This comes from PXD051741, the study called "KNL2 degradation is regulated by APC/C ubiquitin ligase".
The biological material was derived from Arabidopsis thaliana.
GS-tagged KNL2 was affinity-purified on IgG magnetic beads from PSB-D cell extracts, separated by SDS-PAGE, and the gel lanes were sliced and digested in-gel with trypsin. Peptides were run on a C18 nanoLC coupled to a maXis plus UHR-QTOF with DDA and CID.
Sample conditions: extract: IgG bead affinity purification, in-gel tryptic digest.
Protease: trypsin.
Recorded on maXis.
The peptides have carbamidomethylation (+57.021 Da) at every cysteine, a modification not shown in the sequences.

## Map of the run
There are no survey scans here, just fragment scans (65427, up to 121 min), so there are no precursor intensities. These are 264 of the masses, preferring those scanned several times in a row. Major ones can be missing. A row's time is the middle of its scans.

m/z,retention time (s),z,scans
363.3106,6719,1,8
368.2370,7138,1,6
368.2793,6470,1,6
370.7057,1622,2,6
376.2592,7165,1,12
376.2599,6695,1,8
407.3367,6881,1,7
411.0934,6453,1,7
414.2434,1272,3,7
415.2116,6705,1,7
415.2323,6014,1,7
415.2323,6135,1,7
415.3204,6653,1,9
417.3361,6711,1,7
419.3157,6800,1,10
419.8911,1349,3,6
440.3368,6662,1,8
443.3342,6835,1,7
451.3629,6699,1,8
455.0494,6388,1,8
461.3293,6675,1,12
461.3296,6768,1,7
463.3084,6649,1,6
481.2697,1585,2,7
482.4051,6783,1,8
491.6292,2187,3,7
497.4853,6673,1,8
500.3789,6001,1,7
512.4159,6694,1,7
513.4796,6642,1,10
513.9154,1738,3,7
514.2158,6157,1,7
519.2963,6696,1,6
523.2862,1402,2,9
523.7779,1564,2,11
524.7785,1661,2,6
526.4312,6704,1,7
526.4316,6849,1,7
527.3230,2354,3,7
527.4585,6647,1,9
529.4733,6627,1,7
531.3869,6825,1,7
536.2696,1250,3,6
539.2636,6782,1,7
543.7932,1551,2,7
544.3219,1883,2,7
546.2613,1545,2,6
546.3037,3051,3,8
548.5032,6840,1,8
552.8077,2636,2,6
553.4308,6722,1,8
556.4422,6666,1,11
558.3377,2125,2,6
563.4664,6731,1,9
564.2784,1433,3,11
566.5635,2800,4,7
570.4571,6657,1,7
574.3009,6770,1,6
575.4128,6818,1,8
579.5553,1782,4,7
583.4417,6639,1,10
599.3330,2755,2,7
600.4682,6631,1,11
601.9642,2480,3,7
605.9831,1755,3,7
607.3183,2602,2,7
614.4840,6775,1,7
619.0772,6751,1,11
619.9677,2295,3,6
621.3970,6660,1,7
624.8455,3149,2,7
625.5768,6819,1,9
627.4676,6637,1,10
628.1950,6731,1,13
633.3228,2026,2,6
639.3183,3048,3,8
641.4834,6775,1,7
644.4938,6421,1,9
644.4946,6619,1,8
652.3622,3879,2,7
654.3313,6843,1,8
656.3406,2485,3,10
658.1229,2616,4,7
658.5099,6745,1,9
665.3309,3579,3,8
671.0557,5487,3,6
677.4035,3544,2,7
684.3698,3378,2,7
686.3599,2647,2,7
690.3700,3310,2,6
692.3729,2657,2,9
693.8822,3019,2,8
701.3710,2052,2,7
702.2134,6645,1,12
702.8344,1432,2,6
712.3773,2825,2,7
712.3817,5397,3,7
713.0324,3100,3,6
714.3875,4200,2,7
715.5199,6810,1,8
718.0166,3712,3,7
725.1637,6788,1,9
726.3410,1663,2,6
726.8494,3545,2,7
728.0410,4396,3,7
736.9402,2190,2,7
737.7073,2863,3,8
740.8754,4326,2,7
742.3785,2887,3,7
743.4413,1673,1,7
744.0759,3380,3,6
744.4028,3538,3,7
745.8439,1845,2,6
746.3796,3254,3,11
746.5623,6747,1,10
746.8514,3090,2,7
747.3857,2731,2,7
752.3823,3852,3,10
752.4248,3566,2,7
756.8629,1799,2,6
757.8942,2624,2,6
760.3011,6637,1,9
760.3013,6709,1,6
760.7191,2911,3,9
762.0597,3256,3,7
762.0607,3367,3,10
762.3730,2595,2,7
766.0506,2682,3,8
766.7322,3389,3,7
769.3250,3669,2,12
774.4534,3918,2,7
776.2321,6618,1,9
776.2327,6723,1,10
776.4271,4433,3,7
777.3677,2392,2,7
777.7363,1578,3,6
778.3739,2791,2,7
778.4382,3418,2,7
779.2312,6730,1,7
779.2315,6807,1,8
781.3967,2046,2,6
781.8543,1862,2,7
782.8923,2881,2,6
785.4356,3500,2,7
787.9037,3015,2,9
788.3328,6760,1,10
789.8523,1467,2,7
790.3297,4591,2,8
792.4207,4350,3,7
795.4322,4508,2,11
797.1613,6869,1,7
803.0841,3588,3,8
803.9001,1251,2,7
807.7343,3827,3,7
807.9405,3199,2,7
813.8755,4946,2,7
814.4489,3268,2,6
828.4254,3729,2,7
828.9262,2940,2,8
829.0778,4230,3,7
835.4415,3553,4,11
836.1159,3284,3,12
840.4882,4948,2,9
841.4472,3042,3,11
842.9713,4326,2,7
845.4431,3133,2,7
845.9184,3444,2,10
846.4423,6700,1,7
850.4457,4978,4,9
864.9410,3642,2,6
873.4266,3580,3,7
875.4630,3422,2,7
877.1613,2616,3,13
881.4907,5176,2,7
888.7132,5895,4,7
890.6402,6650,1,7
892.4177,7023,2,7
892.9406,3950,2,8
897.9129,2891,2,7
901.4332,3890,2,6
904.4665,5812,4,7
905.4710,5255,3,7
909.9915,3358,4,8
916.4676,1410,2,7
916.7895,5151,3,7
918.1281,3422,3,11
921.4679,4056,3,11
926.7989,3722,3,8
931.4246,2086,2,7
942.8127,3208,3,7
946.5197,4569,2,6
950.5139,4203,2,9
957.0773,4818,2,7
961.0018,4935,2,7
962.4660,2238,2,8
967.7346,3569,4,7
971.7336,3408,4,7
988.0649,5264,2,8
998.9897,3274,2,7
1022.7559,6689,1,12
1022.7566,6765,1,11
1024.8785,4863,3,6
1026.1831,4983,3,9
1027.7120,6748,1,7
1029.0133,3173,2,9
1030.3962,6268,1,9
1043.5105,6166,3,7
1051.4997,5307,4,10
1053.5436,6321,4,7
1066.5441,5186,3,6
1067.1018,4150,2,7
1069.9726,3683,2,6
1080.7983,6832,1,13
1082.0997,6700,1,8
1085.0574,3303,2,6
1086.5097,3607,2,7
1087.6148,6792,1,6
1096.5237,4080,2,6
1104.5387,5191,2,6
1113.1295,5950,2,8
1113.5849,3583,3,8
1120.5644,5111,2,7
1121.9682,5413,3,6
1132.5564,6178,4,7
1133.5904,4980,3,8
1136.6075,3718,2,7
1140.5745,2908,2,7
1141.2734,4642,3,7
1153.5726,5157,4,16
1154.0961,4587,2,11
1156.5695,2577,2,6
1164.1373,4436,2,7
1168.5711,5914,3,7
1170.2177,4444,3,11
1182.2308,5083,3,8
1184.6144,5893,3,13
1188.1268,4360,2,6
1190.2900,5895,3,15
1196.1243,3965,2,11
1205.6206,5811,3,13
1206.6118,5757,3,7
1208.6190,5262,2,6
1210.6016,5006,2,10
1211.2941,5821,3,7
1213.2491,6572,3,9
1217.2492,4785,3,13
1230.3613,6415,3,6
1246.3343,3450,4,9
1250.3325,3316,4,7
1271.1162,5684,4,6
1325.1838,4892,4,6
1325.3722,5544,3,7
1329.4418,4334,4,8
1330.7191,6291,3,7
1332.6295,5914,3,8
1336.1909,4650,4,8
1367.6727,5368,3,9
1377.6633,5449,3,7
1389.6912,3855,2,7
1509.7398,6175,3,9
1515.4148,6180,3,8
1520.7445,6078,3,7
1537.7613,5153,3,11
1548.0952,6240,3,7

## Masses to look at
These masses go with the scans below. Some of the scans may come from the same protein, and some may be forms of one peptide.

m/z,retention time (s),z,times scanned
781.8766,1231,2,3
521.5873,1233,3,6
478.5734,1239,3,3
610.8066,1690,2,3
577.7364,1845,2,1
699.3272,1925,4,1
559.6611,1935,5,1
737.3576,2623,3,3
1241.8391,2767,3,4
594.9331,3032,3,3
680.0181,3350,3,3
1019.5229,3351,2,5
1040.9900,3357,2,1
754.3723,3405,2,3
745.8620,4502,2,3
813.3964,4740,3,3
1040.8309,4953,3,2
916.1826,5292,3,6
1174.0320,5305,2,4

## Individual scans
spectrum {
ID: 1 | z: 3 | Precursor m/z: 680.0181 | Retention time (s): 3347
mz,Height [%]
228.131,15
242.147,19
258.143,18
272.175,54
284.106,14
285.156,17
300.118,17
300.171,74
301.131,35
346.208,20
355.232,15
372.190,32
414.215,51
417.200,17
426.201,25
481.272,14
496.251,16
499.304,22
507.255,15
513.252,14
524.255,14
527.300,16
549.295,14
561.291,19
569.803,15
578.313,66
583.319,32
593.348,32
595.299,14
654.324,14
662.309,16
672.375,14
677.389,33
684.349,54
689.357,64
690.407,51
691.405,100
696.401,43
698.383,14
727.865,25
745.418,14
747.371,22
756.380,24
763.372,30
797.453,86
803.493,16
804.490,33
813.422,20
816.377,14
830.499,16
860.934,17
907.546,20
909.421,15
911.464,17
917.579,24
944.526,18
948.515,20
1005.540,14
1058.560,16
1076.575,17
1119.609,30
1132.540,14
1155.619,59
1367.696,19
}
Likeliest peptide: IWNLGSPDPNFTLDAHLK, probability 99%
Protein: Coatomer subunit beta'-1 (At1g79990, Q9CAA0)
Ion assignments:
258.14 → int(LGS)
272.18 → a2+
285.16 → int(NLG)
300.12 → int(SPD)
300.17 → b2+
301.13 → int(WN)
372.19 → int(NLGS)
414.22 → b3+
499.30 → a4+
527.30 → b4+
569.80 → y10-NH3++
578.31 → y10++
583.32 → y5+
654.32 → b6-NH3+
684.35 → y12++
696.40 → y6+
727.87 → y13++
747.37 → y14-H2O++
756.38 → y14++
797.45 → y7+
860.93 → y16-H2O++
944.53 → y8+
1058.56 → y9+
1155.62 → y10+
1367.70 → y12+

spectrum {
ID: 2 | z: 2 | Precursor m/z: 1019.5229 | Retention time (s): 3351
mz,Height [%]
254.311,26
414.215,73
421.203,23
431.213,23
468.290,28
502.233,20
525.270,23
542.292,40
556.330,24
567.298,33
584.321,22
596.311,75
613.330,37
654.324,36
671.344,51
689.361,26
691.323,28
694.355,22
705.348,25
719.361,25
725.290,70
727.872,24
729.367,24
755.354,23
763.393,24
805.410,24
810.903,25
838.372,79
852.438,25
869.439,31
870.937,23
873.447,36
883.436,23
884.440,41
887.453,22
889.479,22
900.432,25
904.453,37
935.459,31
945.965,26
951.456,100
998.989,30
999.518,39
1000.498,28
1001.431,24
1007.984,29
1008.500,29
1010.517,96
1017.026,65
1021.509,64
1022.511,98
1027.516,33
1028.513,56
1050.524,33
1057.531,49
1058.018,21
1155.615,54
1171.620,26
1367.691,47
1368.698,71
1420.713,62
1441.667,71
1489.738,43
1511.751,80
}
The same neutral mass as scan 1, at another charge and at about the same time. Recurring here: that scan's b3+, y10+, y12+ and y13++.
Likeliest peptide: IWNLGSPDPNFTLDAHLK, probability 90%
Protein: Coatomer subunit beta'-1 (At1g79990, Q9CAA0)
Ion assignments:
414.22 → b3+
468.29 → y4+
567.30 → b5-NH3+
584.32 → b5+
654.32 → b6-NH3+
671.34 → b6+
719.36 → y13-NH3++
727.87 → y13++
883.44 → b8+
1010.52 → p-H2O++
1155.62 → y10+
1367.69 → y12+
1368.70 → y12+ 13C
1511.75 → y14+

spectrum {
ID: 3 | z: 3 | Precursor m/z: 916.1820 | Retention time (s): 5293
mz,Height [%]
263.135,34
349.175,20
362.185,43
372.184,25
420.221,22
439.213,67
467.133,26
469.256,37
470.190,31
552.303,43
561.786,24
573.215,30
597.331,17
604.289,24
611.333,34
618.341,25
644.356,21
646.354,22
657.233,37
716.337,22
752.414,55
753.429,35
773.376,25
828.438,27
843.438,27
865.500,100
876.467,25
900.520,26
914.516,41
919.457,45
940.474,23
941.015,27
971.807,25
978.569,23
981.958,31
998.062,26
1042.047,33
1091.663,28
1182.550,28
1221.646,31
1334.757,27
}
Likeliest peptide: VYLIDKEFNVIGYTLLLSLIEYK, probability 90%
Protein: Coatomer subunit beta'-1 (At1g79990, Q9CAA0)
Ion assignments:
263.14 → b2+
439.21 → y3+
552.30 → y4+
561.79 → b9++
611.33 → b10++
752.41 → y6+
828.44 → b14++
865.50 → y7+
876.47 → b15-NH3++
978.57 → y8+
998.06 → b17++
1091.66 → y9+
1221.65 → b10+
1334.76 → b11+

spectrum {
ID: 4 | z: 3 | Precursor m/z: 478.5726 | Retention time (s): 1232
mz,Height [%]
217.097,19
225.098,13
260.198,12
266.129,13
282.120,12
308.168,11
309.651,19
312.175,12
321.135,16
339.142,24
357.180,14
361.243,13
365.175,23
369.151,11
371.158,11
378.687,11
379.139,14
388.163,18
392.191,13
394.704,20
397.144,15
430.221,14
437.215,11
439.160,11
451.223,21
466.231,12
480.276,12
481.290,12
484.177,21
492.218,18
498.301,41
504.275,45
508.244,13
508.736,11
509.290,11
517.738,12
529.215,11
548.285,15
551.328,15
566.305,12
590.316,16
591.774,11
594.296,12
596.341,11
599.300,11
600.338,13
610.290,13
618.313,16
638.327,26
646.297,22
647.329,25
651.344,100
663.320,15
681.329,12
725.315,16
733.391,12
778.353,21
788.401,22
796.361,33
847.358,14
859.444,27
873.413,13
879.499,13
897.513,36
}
Likeliest peptide: HHNSVAHFLESR, probability 55%
Protein: Coatomer subunit beta'-1 (At1g79990, Q9CAA0), if the peptide is right
Ion assignments:
308.17 → int(VAH)
339.14 → int(HNS)
371.16 → b3-H2O+
392.19 → b7++
394.70 → y6++
430.22 → y7++
504.28 → y4+
646.30 → b6+
651.34 → y5+
788.40 → y6+
859.44 → y7+

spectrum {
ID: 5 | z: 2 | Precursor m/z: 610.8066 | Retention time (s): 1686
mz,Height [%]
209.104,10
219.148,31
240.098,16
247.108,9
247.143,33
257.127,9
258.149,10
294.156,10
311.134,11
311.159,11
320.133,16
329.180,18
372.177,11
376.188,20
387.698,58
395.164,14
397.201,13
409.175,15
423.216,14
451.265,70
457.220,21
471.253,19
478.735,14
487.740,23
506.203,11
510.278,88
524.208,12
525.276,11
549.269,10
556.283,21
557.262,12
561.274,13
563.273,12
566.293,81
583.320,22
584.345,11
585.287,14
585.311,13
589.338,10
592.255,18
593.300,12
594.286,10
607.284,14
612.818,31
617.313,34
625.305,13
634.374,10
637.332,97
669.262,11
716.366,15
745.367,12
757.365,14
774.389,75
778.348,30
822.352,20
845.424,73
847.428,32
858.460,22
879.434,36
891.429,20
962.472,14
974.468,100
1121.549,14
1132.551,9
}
Likeliest peptide: VFEAHADYIR, probability 99%
Protein: Coatomer subunit beta'-1 (At1g79990, Q9CAA0)
Ion assignments:
209.10 → int(AH)
219.15 → a2+
247.14 → b2+
376.19 → b3+
387.70 → y6++
395.16 → int(AHAD)
423.22 → y7++
451.27 → y3+
478.74 → y8-H2O++
487.74 → y8++
549.27 → y4-NH3+
561.27 → y9++
566.29 → y4+
637.33 → y5+
757.37 → y6-NH3+
774.39 → y6+
845.42 → y7+
974.47 → y8+
1121.55 → y9+

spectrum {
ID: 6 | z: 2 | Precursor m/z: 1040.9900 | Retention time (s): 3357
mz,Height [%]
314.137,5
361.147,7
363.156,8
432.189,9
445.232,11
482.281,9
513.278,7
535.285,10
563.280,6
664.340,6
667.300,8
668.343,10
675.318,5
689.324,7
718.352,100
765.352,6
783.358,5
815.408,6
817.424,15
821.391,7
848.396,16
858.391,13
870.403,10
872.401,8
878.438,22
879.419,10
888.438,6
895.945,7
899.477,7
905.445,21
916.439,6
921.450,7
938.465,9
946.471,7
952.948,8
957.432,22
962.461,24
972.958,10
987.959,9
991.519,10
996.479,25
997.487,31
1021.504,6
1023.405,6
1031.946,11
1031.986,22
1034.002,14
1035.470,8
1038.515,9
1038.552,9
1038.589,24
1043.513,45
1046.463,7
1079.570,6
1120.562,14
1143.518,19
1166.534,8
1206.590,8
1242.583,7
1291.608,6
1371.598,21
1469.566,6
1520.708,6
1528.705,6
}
Likeliest peptide: SFGSALEFVWSSDGEHAVR, probability 90%
Protein: Coatomer subunit beta'-1 (At1g79990, Q9CAA0)
Ion assignments:
361.15 → b4-H2O+
432.19 → b5-H2O+
482.28 → y4+
535.29 → a6+
563.28 → b6+
668.34 → y6+
765.35 → y7-H2O+
821.39 → b8-H2O+
870.40 → y8+
938.47 → b9+
957.43 → y9+
997.49 → y18++
1031.99 → p-H2O++
1143.52 → y10+
1242.58 → y11+

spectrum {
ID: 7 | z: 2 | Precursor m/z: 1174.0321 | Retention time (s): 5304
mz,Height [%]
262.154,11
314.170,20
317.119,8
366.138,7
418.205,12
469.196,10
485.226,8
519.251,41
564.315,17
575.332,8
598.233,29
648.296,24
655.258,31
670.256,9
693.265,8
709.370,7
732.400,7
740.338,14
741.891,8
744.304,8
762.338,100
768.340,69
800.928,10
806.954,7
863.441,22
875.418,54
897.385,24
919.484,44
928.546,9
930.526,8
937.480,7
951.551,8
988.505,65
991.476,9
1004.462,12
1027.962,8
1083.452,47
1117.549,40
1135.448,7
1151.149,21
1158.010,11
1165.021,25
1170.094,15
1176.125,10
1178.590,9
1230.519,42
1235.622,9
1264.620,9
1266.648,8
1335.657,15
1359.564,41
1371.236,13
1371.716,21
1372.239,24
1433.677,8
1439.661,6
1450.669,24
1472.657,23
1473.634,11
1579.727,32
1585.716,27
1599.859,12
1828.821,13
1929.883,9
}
Likeliest peptide: (pyro)-QIDEEGIEDAFELLNETNER, probability 99%
Protein: Coatomer subunit beta'-1 (At1g79990, Q9CAA0)
Ion assignments:
418.21 → y3+
469.20 → b4+
519.25 → y4+
598.23 → b5+
648.30 → y5+
655.26 → b6+
762.34 → y6+
768.34 → b7+
875.42 → y7+
897.39 → b8+
988.51 → y8+
1004.46 → y17++
1083.45 → b10+
1117.55 → y9+
1165.02 → p-H2O++
1230.52 → b11+
1264.62 → y10+
1335.66 → y11+
1359.56 → b12+
1433.68 → y12-NH3+
1450.67 → y12+
1472.66 → b13+
1579.73 → y13+
1585.72 → b14+
1828.82 → b16+
1929.88 → b17+

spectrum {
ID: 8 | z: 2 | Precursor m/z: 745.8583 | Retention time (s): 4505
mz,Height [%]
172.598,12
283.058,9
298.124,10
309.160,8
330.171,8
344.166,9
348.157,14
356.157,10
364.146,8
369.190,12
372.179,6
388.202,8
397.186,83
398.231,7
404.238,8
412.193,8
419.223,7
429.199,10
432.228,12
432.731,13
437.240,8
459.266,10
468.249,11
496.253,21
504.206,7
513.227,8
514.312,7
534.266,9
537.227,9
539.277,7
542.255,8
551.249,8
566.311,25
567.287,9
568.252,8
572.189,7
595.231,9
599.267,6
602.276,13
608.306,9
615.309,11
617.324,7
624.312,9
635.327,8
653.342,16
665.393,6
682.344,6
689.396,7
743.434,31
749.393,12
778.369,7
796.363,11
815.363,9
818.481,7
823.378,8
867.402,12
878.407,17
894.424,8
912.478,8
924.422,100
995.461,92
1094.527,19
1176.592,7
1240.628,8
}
Likeliest peptide: (pyro)-QWVVAGADDMFIR, probability 99%
Protein: Coatomer subunit beta'-1 (At1g79990, Q9CAA0)
Ion assignments:
369.19 → a3+
397.19 → b3+
496.25 → b4+
566.31 → y4+
567.29 → b5+
624.31 → b6+
796.36 → y6+
867.40 → y7+
924.42 → y8+
995.46 → y9+
1094.53 → y10+

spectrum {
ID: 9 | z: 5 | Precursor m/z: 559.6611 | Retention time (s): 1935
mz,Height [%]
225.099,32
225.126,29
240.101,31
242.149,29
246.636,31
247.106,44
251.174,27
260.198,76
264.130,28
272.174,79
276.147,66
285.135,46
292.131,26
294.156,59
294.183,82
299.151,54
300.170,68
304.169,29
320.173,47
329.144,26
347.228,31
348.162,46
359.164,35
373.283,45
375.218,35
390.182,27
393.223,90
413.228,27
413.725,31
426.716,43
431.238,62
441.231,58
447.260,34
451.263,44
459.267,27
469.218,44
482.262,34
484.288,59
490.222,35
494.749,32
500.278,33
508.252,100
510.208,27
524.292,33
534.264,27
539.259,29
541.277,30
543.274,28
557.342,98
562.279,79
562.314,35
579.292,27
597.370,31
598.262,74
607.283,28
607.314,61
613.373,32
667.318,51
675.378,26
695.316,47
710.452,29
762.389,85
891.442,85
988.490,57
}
Likeliest peptide: GVHPPAGDYCSHADRDHTTLVDAFR, probability 60%
Protein: Coatomer subunit beta'-1 (At1g79990, Q9CAA0), if the peptide is right
Ion assignments:
276.15 → b3-H2O+
294.16 → b3+
304.17 → y5++
393.22 → y3+
508.25 → y4+
579.29 → y10-NH3++
607.31 → y5+
Likely interfering peptide: MPESLMHFK (2+), giving y2+ 294.18, y3+ 431.24, y4+ 562.28, y7+ 891.44, y8+ 988.49

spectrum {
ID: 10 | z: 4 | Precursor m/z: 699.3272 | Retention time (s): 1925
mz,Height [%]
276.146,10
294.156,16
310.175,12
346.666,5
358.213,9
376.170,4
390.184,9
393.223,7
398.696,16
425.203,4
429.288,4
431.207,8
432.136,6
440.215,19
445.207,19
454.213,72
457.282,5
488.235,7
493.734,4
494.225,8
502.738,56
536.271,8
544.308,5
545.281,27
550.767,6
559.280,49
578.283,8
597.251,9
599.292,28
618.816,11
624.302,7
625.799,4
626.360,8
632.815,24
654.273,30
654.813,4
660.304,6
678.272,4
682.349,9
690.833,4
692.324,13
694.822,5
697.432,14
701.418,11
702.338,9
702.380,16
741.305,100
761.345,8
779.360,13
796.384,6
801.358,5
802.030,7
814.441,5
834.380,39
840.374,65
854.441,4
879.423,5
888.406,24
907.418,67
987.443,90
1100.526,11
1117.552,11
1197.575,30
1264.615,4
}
Likeliest peptide: GVHPPAGDYCSHADRDHTTLVDAFR, probability 60%
Protein: Coatomer subunit beta'-1 (At1g79990, Q9CAA0), if the peptide is right
Ion assignments:
276.15 → b3-H2O+
294.16 → b3+
393.22 → y3+
660.30 → y23++++
694.82 → p-H2O++++
801.36 → b22+++
802.03 → y21+++
834.38 → y22+++

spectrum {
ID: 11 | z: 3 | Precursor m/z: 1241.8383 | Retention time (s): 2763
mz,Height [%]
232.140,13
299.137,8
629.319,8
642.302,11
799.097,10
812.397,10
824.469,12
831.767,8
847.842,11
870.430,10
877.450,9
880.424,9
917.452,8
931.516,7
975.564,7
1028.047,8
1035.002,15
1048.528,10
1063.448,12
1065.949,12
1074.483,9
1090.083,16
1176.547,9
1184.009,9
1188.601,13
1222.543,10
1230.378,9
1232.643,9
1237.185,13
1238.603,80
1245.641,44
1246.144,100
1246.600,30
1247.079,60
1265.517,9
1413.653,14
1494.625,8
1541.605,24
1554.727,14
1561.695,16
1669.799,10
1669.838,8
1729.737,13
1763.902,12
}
Likeliest peptide: LEQGDVLDEVGEEGEDGEEEEEEDRQEESSDGR, probability 60%
Protein: Coatomer subunit beta'-1 (At1g79990, Q9CAA0), if the peptide is right
Ion assignments:
232.14 → y2+
642.30 → b6+
847.84 → y14++
870.43 → b8+
1413.65 → b13+
1541.61 → y27++

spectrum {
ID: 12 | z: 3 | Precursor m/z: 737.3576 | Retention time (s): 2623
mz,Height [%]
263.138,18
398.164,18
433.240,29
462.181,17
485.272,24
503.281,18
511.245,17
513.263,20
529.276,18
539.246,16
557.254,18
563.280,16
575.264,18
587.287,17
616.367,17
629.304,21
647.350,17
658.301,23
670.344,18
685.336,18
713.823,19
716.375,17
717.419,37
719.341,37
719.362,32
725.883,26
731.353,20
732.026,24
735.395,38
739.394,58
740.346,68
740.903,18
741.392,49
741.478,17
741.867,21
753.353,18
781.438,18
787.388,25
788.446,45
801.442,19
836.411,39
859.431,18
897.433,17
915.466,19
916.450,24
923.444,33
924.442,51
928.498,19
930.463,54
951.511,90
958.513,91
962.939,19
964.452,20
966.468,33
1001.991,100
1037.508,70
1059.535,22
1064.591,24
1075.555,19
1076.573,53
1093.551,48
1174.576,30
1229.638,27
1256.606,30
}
Likeliest peptide: none found

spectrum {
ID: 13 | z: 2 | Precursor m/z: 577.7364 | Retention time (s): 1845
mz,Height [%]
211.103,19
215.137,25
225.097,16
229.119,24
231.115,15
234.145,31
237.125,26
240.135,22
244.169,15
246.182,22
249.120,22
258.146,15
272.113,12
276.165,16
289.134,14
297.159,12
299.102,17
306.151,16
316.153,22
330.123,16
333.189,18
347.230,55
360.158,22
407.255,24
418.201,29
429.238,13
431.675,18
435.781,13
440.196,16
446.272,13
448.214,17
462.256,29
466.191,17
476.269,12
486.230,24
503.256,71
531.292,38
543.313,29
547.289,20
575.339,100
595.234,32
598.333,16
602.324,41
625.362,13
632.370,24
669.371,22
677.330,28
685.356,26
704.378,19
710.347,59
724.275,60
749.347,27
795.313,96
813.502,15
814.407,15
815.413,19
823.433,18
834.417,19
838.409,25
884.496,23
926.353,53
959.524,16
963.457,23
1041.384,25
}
Likeliest peptide: LDMAEECMR, probability 99%
Protein: Coatomer subunit beta'-1 (At1g79990, Q9CAA0)
Ion assignments:
229.12 → b2+
289.13 → y2-NH3+
360.16 → b3+
466.19 → y3+
595.23 → y4+
724.28 → y5+
795.31 → y6+
926.35 → y7+
1041.38 → y8+

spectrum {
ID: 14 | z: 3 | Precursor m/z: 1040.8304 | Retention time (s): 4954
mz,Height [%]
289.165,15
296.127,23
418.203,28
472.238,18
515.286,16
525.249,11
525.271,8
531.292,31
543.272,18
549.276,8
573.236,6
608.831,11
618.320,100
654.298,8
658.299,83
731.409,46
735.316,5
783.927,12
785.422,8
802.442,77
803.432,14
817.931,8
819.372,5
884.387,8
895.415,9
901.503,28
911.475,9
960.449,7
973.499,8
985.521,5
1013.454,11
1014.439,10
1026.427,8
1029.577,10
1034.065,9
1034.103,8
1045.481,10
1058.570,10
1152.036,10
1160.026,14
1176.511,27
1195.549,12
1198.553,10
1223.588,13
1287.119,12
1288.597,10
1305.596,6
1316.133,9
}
Likeliest peptide: AAESLADPEEYPNLFEEWQVALSLENR, probability 99%
Protein: Coatomer subunit beta'-1 (At1g79990, Q9CAA0)
Ion assignments:
289.17 → y2+
418.20 → y3+
472.24 → b5+
515.29 → y9++
525.27 → b6-H2O+
531.29 → y4+
543.27 → b6+
618.32 → y5+
658.30 → b7+
731.41 → y6+
785.42 → y7-NH3+
802.44 → y7+
884.39 → b9+
901.50 → y8+
1013.45 → b10+
1029.58 → y9+
1176.51 → b11+
1223.59 → y20-NH3++
1316.13 → y22-H2O++

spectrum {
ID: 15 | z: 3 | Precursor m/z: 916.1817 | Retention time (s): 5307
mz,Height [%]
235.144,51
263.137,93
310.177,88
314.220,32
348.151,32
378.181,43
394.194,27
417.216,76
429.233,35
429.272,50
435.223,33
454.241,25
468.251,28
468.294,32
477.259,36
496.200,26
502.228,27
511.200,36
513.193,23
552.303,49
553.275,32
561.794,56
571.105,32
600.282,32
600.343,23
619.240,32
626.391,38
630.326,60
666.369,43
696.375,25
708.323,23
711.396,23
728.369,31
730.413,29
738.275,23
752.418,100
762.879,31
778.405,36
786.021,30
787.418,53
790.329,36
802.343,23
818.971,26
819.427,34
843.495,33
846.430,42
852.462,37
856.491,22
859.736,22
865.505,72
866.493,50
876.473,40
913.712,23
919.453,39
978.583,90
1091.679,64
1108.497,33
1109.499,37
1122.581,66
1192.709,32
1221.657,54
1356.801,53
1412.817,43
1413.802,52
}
The same precursor as scan 3 and at about the same time. Recurring here: that scan's b2+, b9++, b10+, y4+, y6+, y7+, y8+ and y9+.
Likeliest peptide: VYLIDKEFNVIGYTLLLSLIEYK, probability 99%
Protein: Coatomer subunit beta'-1 (At1g79990, Q9CAA0)
Ion assignments:
235.14 → a2+
263.14 → b2+
310.18 → y2+
435.22 → int(IGYT)
552.30 → y4+
553.28 → b9-NH3++
561.79 → b9++
696.38 → b12++
752.42 → y6+
819.43 → b14-H2O++
865.51 → y7+
876.47 → b15-NH3++
978.58 → y8+
1091.68 → y9+
1122.58 → b9+
1192.71 → y10+
1221.66 → b10+
1412.82 → y12+

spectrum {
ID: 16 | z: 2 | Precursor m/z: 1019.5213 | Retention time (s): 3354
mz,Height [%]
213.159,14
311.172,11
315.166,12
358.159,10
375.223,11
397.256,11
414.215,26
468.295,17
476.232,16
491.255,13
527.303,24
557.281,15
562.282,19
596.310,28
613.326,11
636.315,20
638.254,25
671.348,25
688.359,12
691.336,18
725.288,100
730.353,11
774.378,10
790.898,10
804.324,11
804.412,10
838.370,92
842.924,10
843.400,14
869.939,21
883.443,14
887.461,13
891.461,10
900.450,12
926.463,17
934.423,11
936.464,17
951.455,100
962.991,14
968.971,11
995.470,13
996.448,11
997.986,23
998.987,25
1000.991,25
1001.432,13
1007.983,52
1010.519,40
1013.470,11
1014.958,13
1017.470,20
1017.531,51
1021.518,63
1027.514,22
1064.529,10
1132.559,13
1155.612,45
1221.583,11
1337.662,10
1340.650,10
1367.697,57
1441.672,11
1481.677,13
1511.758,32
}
The same precursor as scan 2 and at about the same time. Shared peaks include scan 2's b3+, b6+, b8+, y4+, y10+, y12+ and y14+.
Likeliest peptide: IWNLGSPDPNFTLDAHLK, probability 90%
Protein: Coatomer subunit beta'-1 (At1g79990, Q9CAA0)
Ion assignments:
397.26 → y3+
414.22 → b3+
468.30 → y4+
527.30 → b4+
671.35 → b6+
804.41 → y15-NH3++
869.94 → y16++
883.44 → b8+
962.99 → y17++
1010.52 → p-H2O++
1155.61 → y10+
1367.70 → y12+
1511.76 → y14+

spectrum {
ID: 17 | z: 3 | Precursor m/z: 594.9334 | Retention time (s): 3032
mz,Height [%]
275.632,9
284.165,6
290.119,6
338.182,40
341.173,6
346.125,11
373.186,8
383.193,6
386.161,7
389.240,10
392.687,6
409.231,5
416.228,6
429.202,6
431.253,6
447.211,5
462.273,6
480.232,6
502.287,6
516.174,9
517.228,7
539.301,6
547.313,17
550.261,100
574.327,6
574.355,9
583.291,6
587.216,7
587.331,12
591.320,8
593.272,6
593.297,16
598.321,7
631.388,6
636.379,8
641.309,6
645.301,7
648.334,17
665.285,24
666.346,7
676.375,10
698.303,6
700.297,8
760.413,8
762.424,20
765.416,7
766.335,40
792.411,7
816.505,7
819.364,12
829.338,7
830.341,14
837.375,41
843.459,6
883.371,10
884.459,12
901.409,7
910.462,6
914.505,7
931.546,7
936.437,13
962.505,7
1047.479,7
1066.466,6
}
Likeliest peptide: GMTEDALEVATDPDYR, probability 90%
Protein: Coatomer subunit beta'-1 (At1g79990, Q9CAA0)
Ion assignments:
275.63 → y4++
290.12 → b3+
338.18 → y2+
346.13 → int(TED)
516.17 → b5-H2O+
550.26 → y4+
587.22 → b6-H2O+
665.29 → y5+
700.30 → b7-H2O+
766.34 → y6+
819.36 → y7-H2O+
829.34 → b8-H2O+
837.38 → y7+
936.44 → y8+
1047.48 → y9-H2O+

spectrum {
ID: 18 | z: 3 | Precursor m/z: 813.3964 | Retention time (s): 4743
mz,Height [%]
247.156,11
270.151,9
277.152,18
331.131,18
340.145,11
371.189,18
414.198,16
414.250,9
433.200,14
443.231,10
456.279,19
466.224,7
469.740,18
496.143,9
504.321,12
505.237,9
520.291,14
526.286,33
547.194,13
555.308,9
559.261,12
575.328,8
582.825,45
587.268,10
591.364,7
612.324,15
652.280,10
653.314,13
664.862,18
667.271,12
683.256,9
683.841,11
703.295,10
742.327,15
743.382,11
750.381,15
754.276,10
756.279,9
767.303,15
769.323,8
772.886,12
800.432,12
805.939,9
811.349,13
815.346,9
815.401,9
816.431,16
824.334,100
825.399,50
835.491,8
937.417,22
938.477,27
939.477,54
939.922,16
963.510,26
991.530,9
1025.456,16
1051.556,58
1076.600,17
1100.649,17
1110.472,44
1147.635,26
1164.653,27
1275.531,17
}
Likeliest peptide: HAMDLSGLLLLYSSLGDADGMMK, probability 90%
Protein: Coatomer subunit beta'-1 (At1g79990, Q9CAA0)
Ion assignments:
340.15 → b3+
466.22 → y4+
469.74 → b9++
526.29 → b10++
582.83 → b11++
652.28 → y6+
767.30 → y7+
824.33 → y8+
825.40 → b8+
937.42 → y9+
938.48 → b9+
1051.56 → b10+
1164.65 → b11+

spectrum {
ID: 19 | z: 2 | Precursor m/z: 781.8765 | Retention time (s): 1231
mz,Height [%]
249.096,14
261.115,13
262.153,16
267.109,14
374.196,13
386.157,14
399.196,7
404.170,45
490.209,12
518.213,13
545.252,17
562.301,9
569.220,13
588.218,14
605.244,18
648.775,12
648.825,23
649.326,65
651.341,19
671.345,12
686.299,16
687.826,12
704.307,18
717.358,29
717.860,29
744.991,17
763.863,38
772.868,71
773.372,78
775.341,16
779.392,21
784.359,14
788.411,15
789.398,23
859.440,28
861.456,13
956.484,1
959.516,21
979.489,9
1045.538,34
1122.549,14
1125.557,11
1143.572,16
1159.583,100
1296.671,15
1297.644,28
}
Likeliest peptide: EHHNSVAHFLESR, probability 99%
Protein: Coatomer subunit beta'-1 (At1g79990, Q9CAA0)
Ion assignments:
249.10 → b2-H2O+
262.15 → y2+
267.11 → b2+
386.16 → b3-H2O+
404.17 → b3+
518.21 → b4+
588.22 → b5-NH3+
605.24 → b5+
648.83 → y11++
651.34 → y5+
686.30 → b6-H2O+
704.31 → b6+
717.36 → y12++
717.86 → y12++ 13C
772.87 → p-H2O++
773.37 → p-NH3++
775.34 → b7+
788.41 → y6+
859.44 → y7+
1045.54 → y9+
1159.58 → y10+

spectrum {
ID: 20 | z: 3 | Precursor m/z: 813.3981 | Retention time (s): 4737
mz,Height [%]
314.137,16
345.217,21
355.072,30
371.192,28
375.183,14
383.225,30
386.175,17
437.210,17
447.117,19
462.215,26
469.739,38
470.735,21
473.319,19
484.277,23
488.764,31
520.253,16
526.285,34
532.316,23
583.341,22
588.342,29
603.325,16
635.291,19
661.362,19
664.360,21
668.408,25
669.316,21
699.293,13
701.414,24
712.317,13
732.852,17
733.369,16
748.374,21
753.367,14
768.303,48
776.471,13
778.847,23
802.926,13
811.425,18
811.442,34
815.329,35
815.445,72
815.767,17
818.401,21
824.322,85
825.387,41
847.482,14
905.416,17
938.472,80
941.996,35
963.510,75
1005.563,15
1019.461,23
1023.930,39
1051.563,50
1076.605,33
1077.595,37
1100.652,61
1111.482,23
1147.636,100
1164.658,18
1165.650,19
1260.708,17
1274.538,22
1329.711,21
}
Same precursor as scan 18 and at about the same time. Shared peaks include scan 18's b8+, b9+, b9++, b10+, b10++, b11+ and y8+.
Likeliest peptide: HAMDLSGLLLLYSSLGDADGMMK, probability 90%
Protein: Coatomer subunit beta'-1 (At1g79990, Q9CAA0)
Ion assignments:
469.74 → b9++
526.29 → b10++
664.36 → b12++
712.32 → b7+
824.32 → y8+
825.39 → b8+
938.47 → b9+
1051.56 → b10+
1111.48 → y11+
1164.66 → b11+
1274.54 → y12+

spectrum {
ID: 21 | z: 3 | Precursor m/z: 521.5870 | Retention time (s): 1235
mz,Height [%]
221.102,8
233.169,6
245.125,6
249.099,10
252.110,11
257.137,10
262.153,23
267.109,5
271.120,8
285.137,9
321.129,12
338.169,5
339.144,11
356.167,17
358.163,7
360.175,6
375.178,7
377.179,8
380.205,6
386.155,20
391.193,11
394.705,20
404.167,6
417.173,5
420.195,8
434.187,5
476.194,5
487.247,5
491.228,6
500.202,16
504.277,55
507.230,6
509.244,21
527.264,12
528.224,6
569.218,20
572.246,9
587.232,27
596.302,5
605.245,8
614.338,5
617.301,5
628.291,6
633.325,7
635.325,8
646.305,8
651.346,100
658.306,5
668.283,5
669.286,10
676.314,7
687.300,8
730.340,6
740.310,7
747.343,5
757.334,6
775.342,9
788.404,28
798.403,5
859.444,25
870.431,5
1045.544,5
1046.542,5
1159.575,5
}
Same neutral mass as scan 19, at another charge and at about the same time. The peaks in common include scan 19's b5+, b7+, y2+, y5+, y6+, y7+, y9+ and y10+.
Likeliest peptide: EHHNSVAHFLESR, probability 99%
Protein: Coatomer subunit beta'-1 (At1g79990, Q9CAA0)
Ion assignments:
245.13 → y2-NH3+
249.10 → b2-H2O+
252.11 → int(HN)
262.15 → y2+
267.11 → b2+
386.16 → b3-H2O+
391.19 → y3+
394.71 → y6++
404.17 → b3+
487.25 → y4-NH3+
500.20 → b4-H2O+
504.28 → y4+
527.26 → int(HFLE)
587.23 → b5-H2O+
605.25 → b5+
651.35 → y5+
757.33 → b7-H2O+
775.34 → b7+
788.40 → y6+
859.44 → y7+
1045.54 → y9+
1046.54 → y9+ 13C
1159.58 → y10+

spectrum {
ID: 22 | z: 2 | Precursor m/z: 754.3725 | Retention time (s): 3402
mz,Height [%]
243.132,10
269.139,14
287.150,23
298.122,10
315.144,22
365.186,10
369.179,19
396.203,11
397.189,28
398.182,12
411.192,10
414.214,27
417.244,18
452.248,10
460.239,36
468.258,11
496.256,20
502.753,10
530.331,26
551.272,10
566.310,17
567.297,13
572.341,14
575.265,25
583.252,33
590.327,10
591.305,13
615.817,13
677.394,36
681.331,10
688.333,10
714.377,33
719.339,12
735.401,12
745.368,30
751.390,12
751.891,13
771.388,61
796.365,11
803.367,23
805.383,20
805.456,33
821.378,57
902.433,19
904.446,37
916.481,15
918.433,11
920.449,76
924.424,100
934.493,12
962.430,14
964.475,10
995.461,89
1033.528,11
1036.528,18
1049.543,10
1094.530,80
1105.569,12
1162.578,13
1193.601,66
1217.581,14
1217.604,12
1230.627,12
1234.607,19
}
Relative to scan 8, the neutral mass is about 17.03 Da heavier. Recurring here: scan 8's y4+, y6+, y8+, y9+ and y10+. Moved by the same mass: scan 8's b3+ to 414.21.
Likeliest peptide: QWVVAGADDMFIR, probability 99%
Protein: Coatomer subunit beta'-1 (At1g79990, Q9CAA0)
Ion assignments:
287.15 → a2+
298.12 → b2-NH3+
315.14 → b2+
396.20 → b3-H2O+
397.19 → b3-NH3+
414.21 → b3+
496.26 → b4-NH3+
566.31 → y4+
567.30 → b5-NH3+
681.33 → y5+
745.37 → p-H2O++
796.37 → y6+
924.42 → y8+
995.46 → y9+
1094.53 → y10+
1193.60 → y11+

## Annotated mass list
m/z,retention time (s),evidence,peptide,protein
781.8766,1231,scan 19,EHHNSVAHFLESR,At1g79990
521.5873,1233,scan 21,EHHNSVAHFLESR,At1g79990
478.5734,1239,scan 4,HHNSVAHFLESR (uncertain),"At1g79990, if the peptide is right"
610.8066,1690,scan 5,VFEAHADYIR,At1g79990
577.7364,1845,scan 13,LDMAEECMR,At1g79990
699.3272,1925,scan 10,GVHPPAGDYCSHADRDHTTLVDAFR (uncertain),"At1g79990, if the peptide is right"
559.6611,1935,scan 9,GVHPPAGDYCSHADRDHTTLVDAFR (uncertain),"At1g79990, if the peptide is right"
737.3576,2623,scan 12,unassigned,-
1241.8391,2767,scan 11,LEQGDVLDEVGEEGEDGEEEEEEDRQEESSDGR (uncertain),"At1g79990, if the peptide is right"
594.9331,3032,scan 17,GMTEDALEVATDPDYR,At1g79990
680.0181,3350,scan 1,IWNLGSPDPNFTLDAHLK,At1g79990
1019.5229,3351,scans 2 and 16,IWNLGSPDPNFTLDAHLK,At1g79990
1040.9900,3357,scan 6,SFGSALEFVWSSDGEHAVR,At1g79990
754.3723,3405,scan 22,QWVVAGADDMFIR,At1g79990
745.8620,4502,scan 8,(pyro)-QWVVAGADDMFIR,At1g79990
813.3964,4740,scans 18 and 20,HAMDLSGLLLLYSSLGDADGMMK,At1g79990
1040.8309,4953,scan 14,AAESLADPEEYPNLFEEWQVALSLENR,At1g79990
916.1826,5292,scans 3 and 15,VYLIDKEFNVIGYTLLLSLIEYK,At1g79990
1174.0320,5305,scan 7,(pyro)-QIDEEGIEDAFELLNETNER,At1g79990

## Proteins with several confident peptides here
- Scans 1, 2, 3, 5, 6, 7, 8, 13, 14, 15, 16, 17, 18, 19, 20, 21 and 22: 11 peptides of Coatomer subunit beta'-1 (At1g79990, Q9CAA0). These scans cover residues 70-82, 94-103, 169-186, 387-405, 504-523, 573-595, 616-644, 683-714 and 784-810 of its 920 residues. Scans 4, 9, 10 and 11 may belong here too.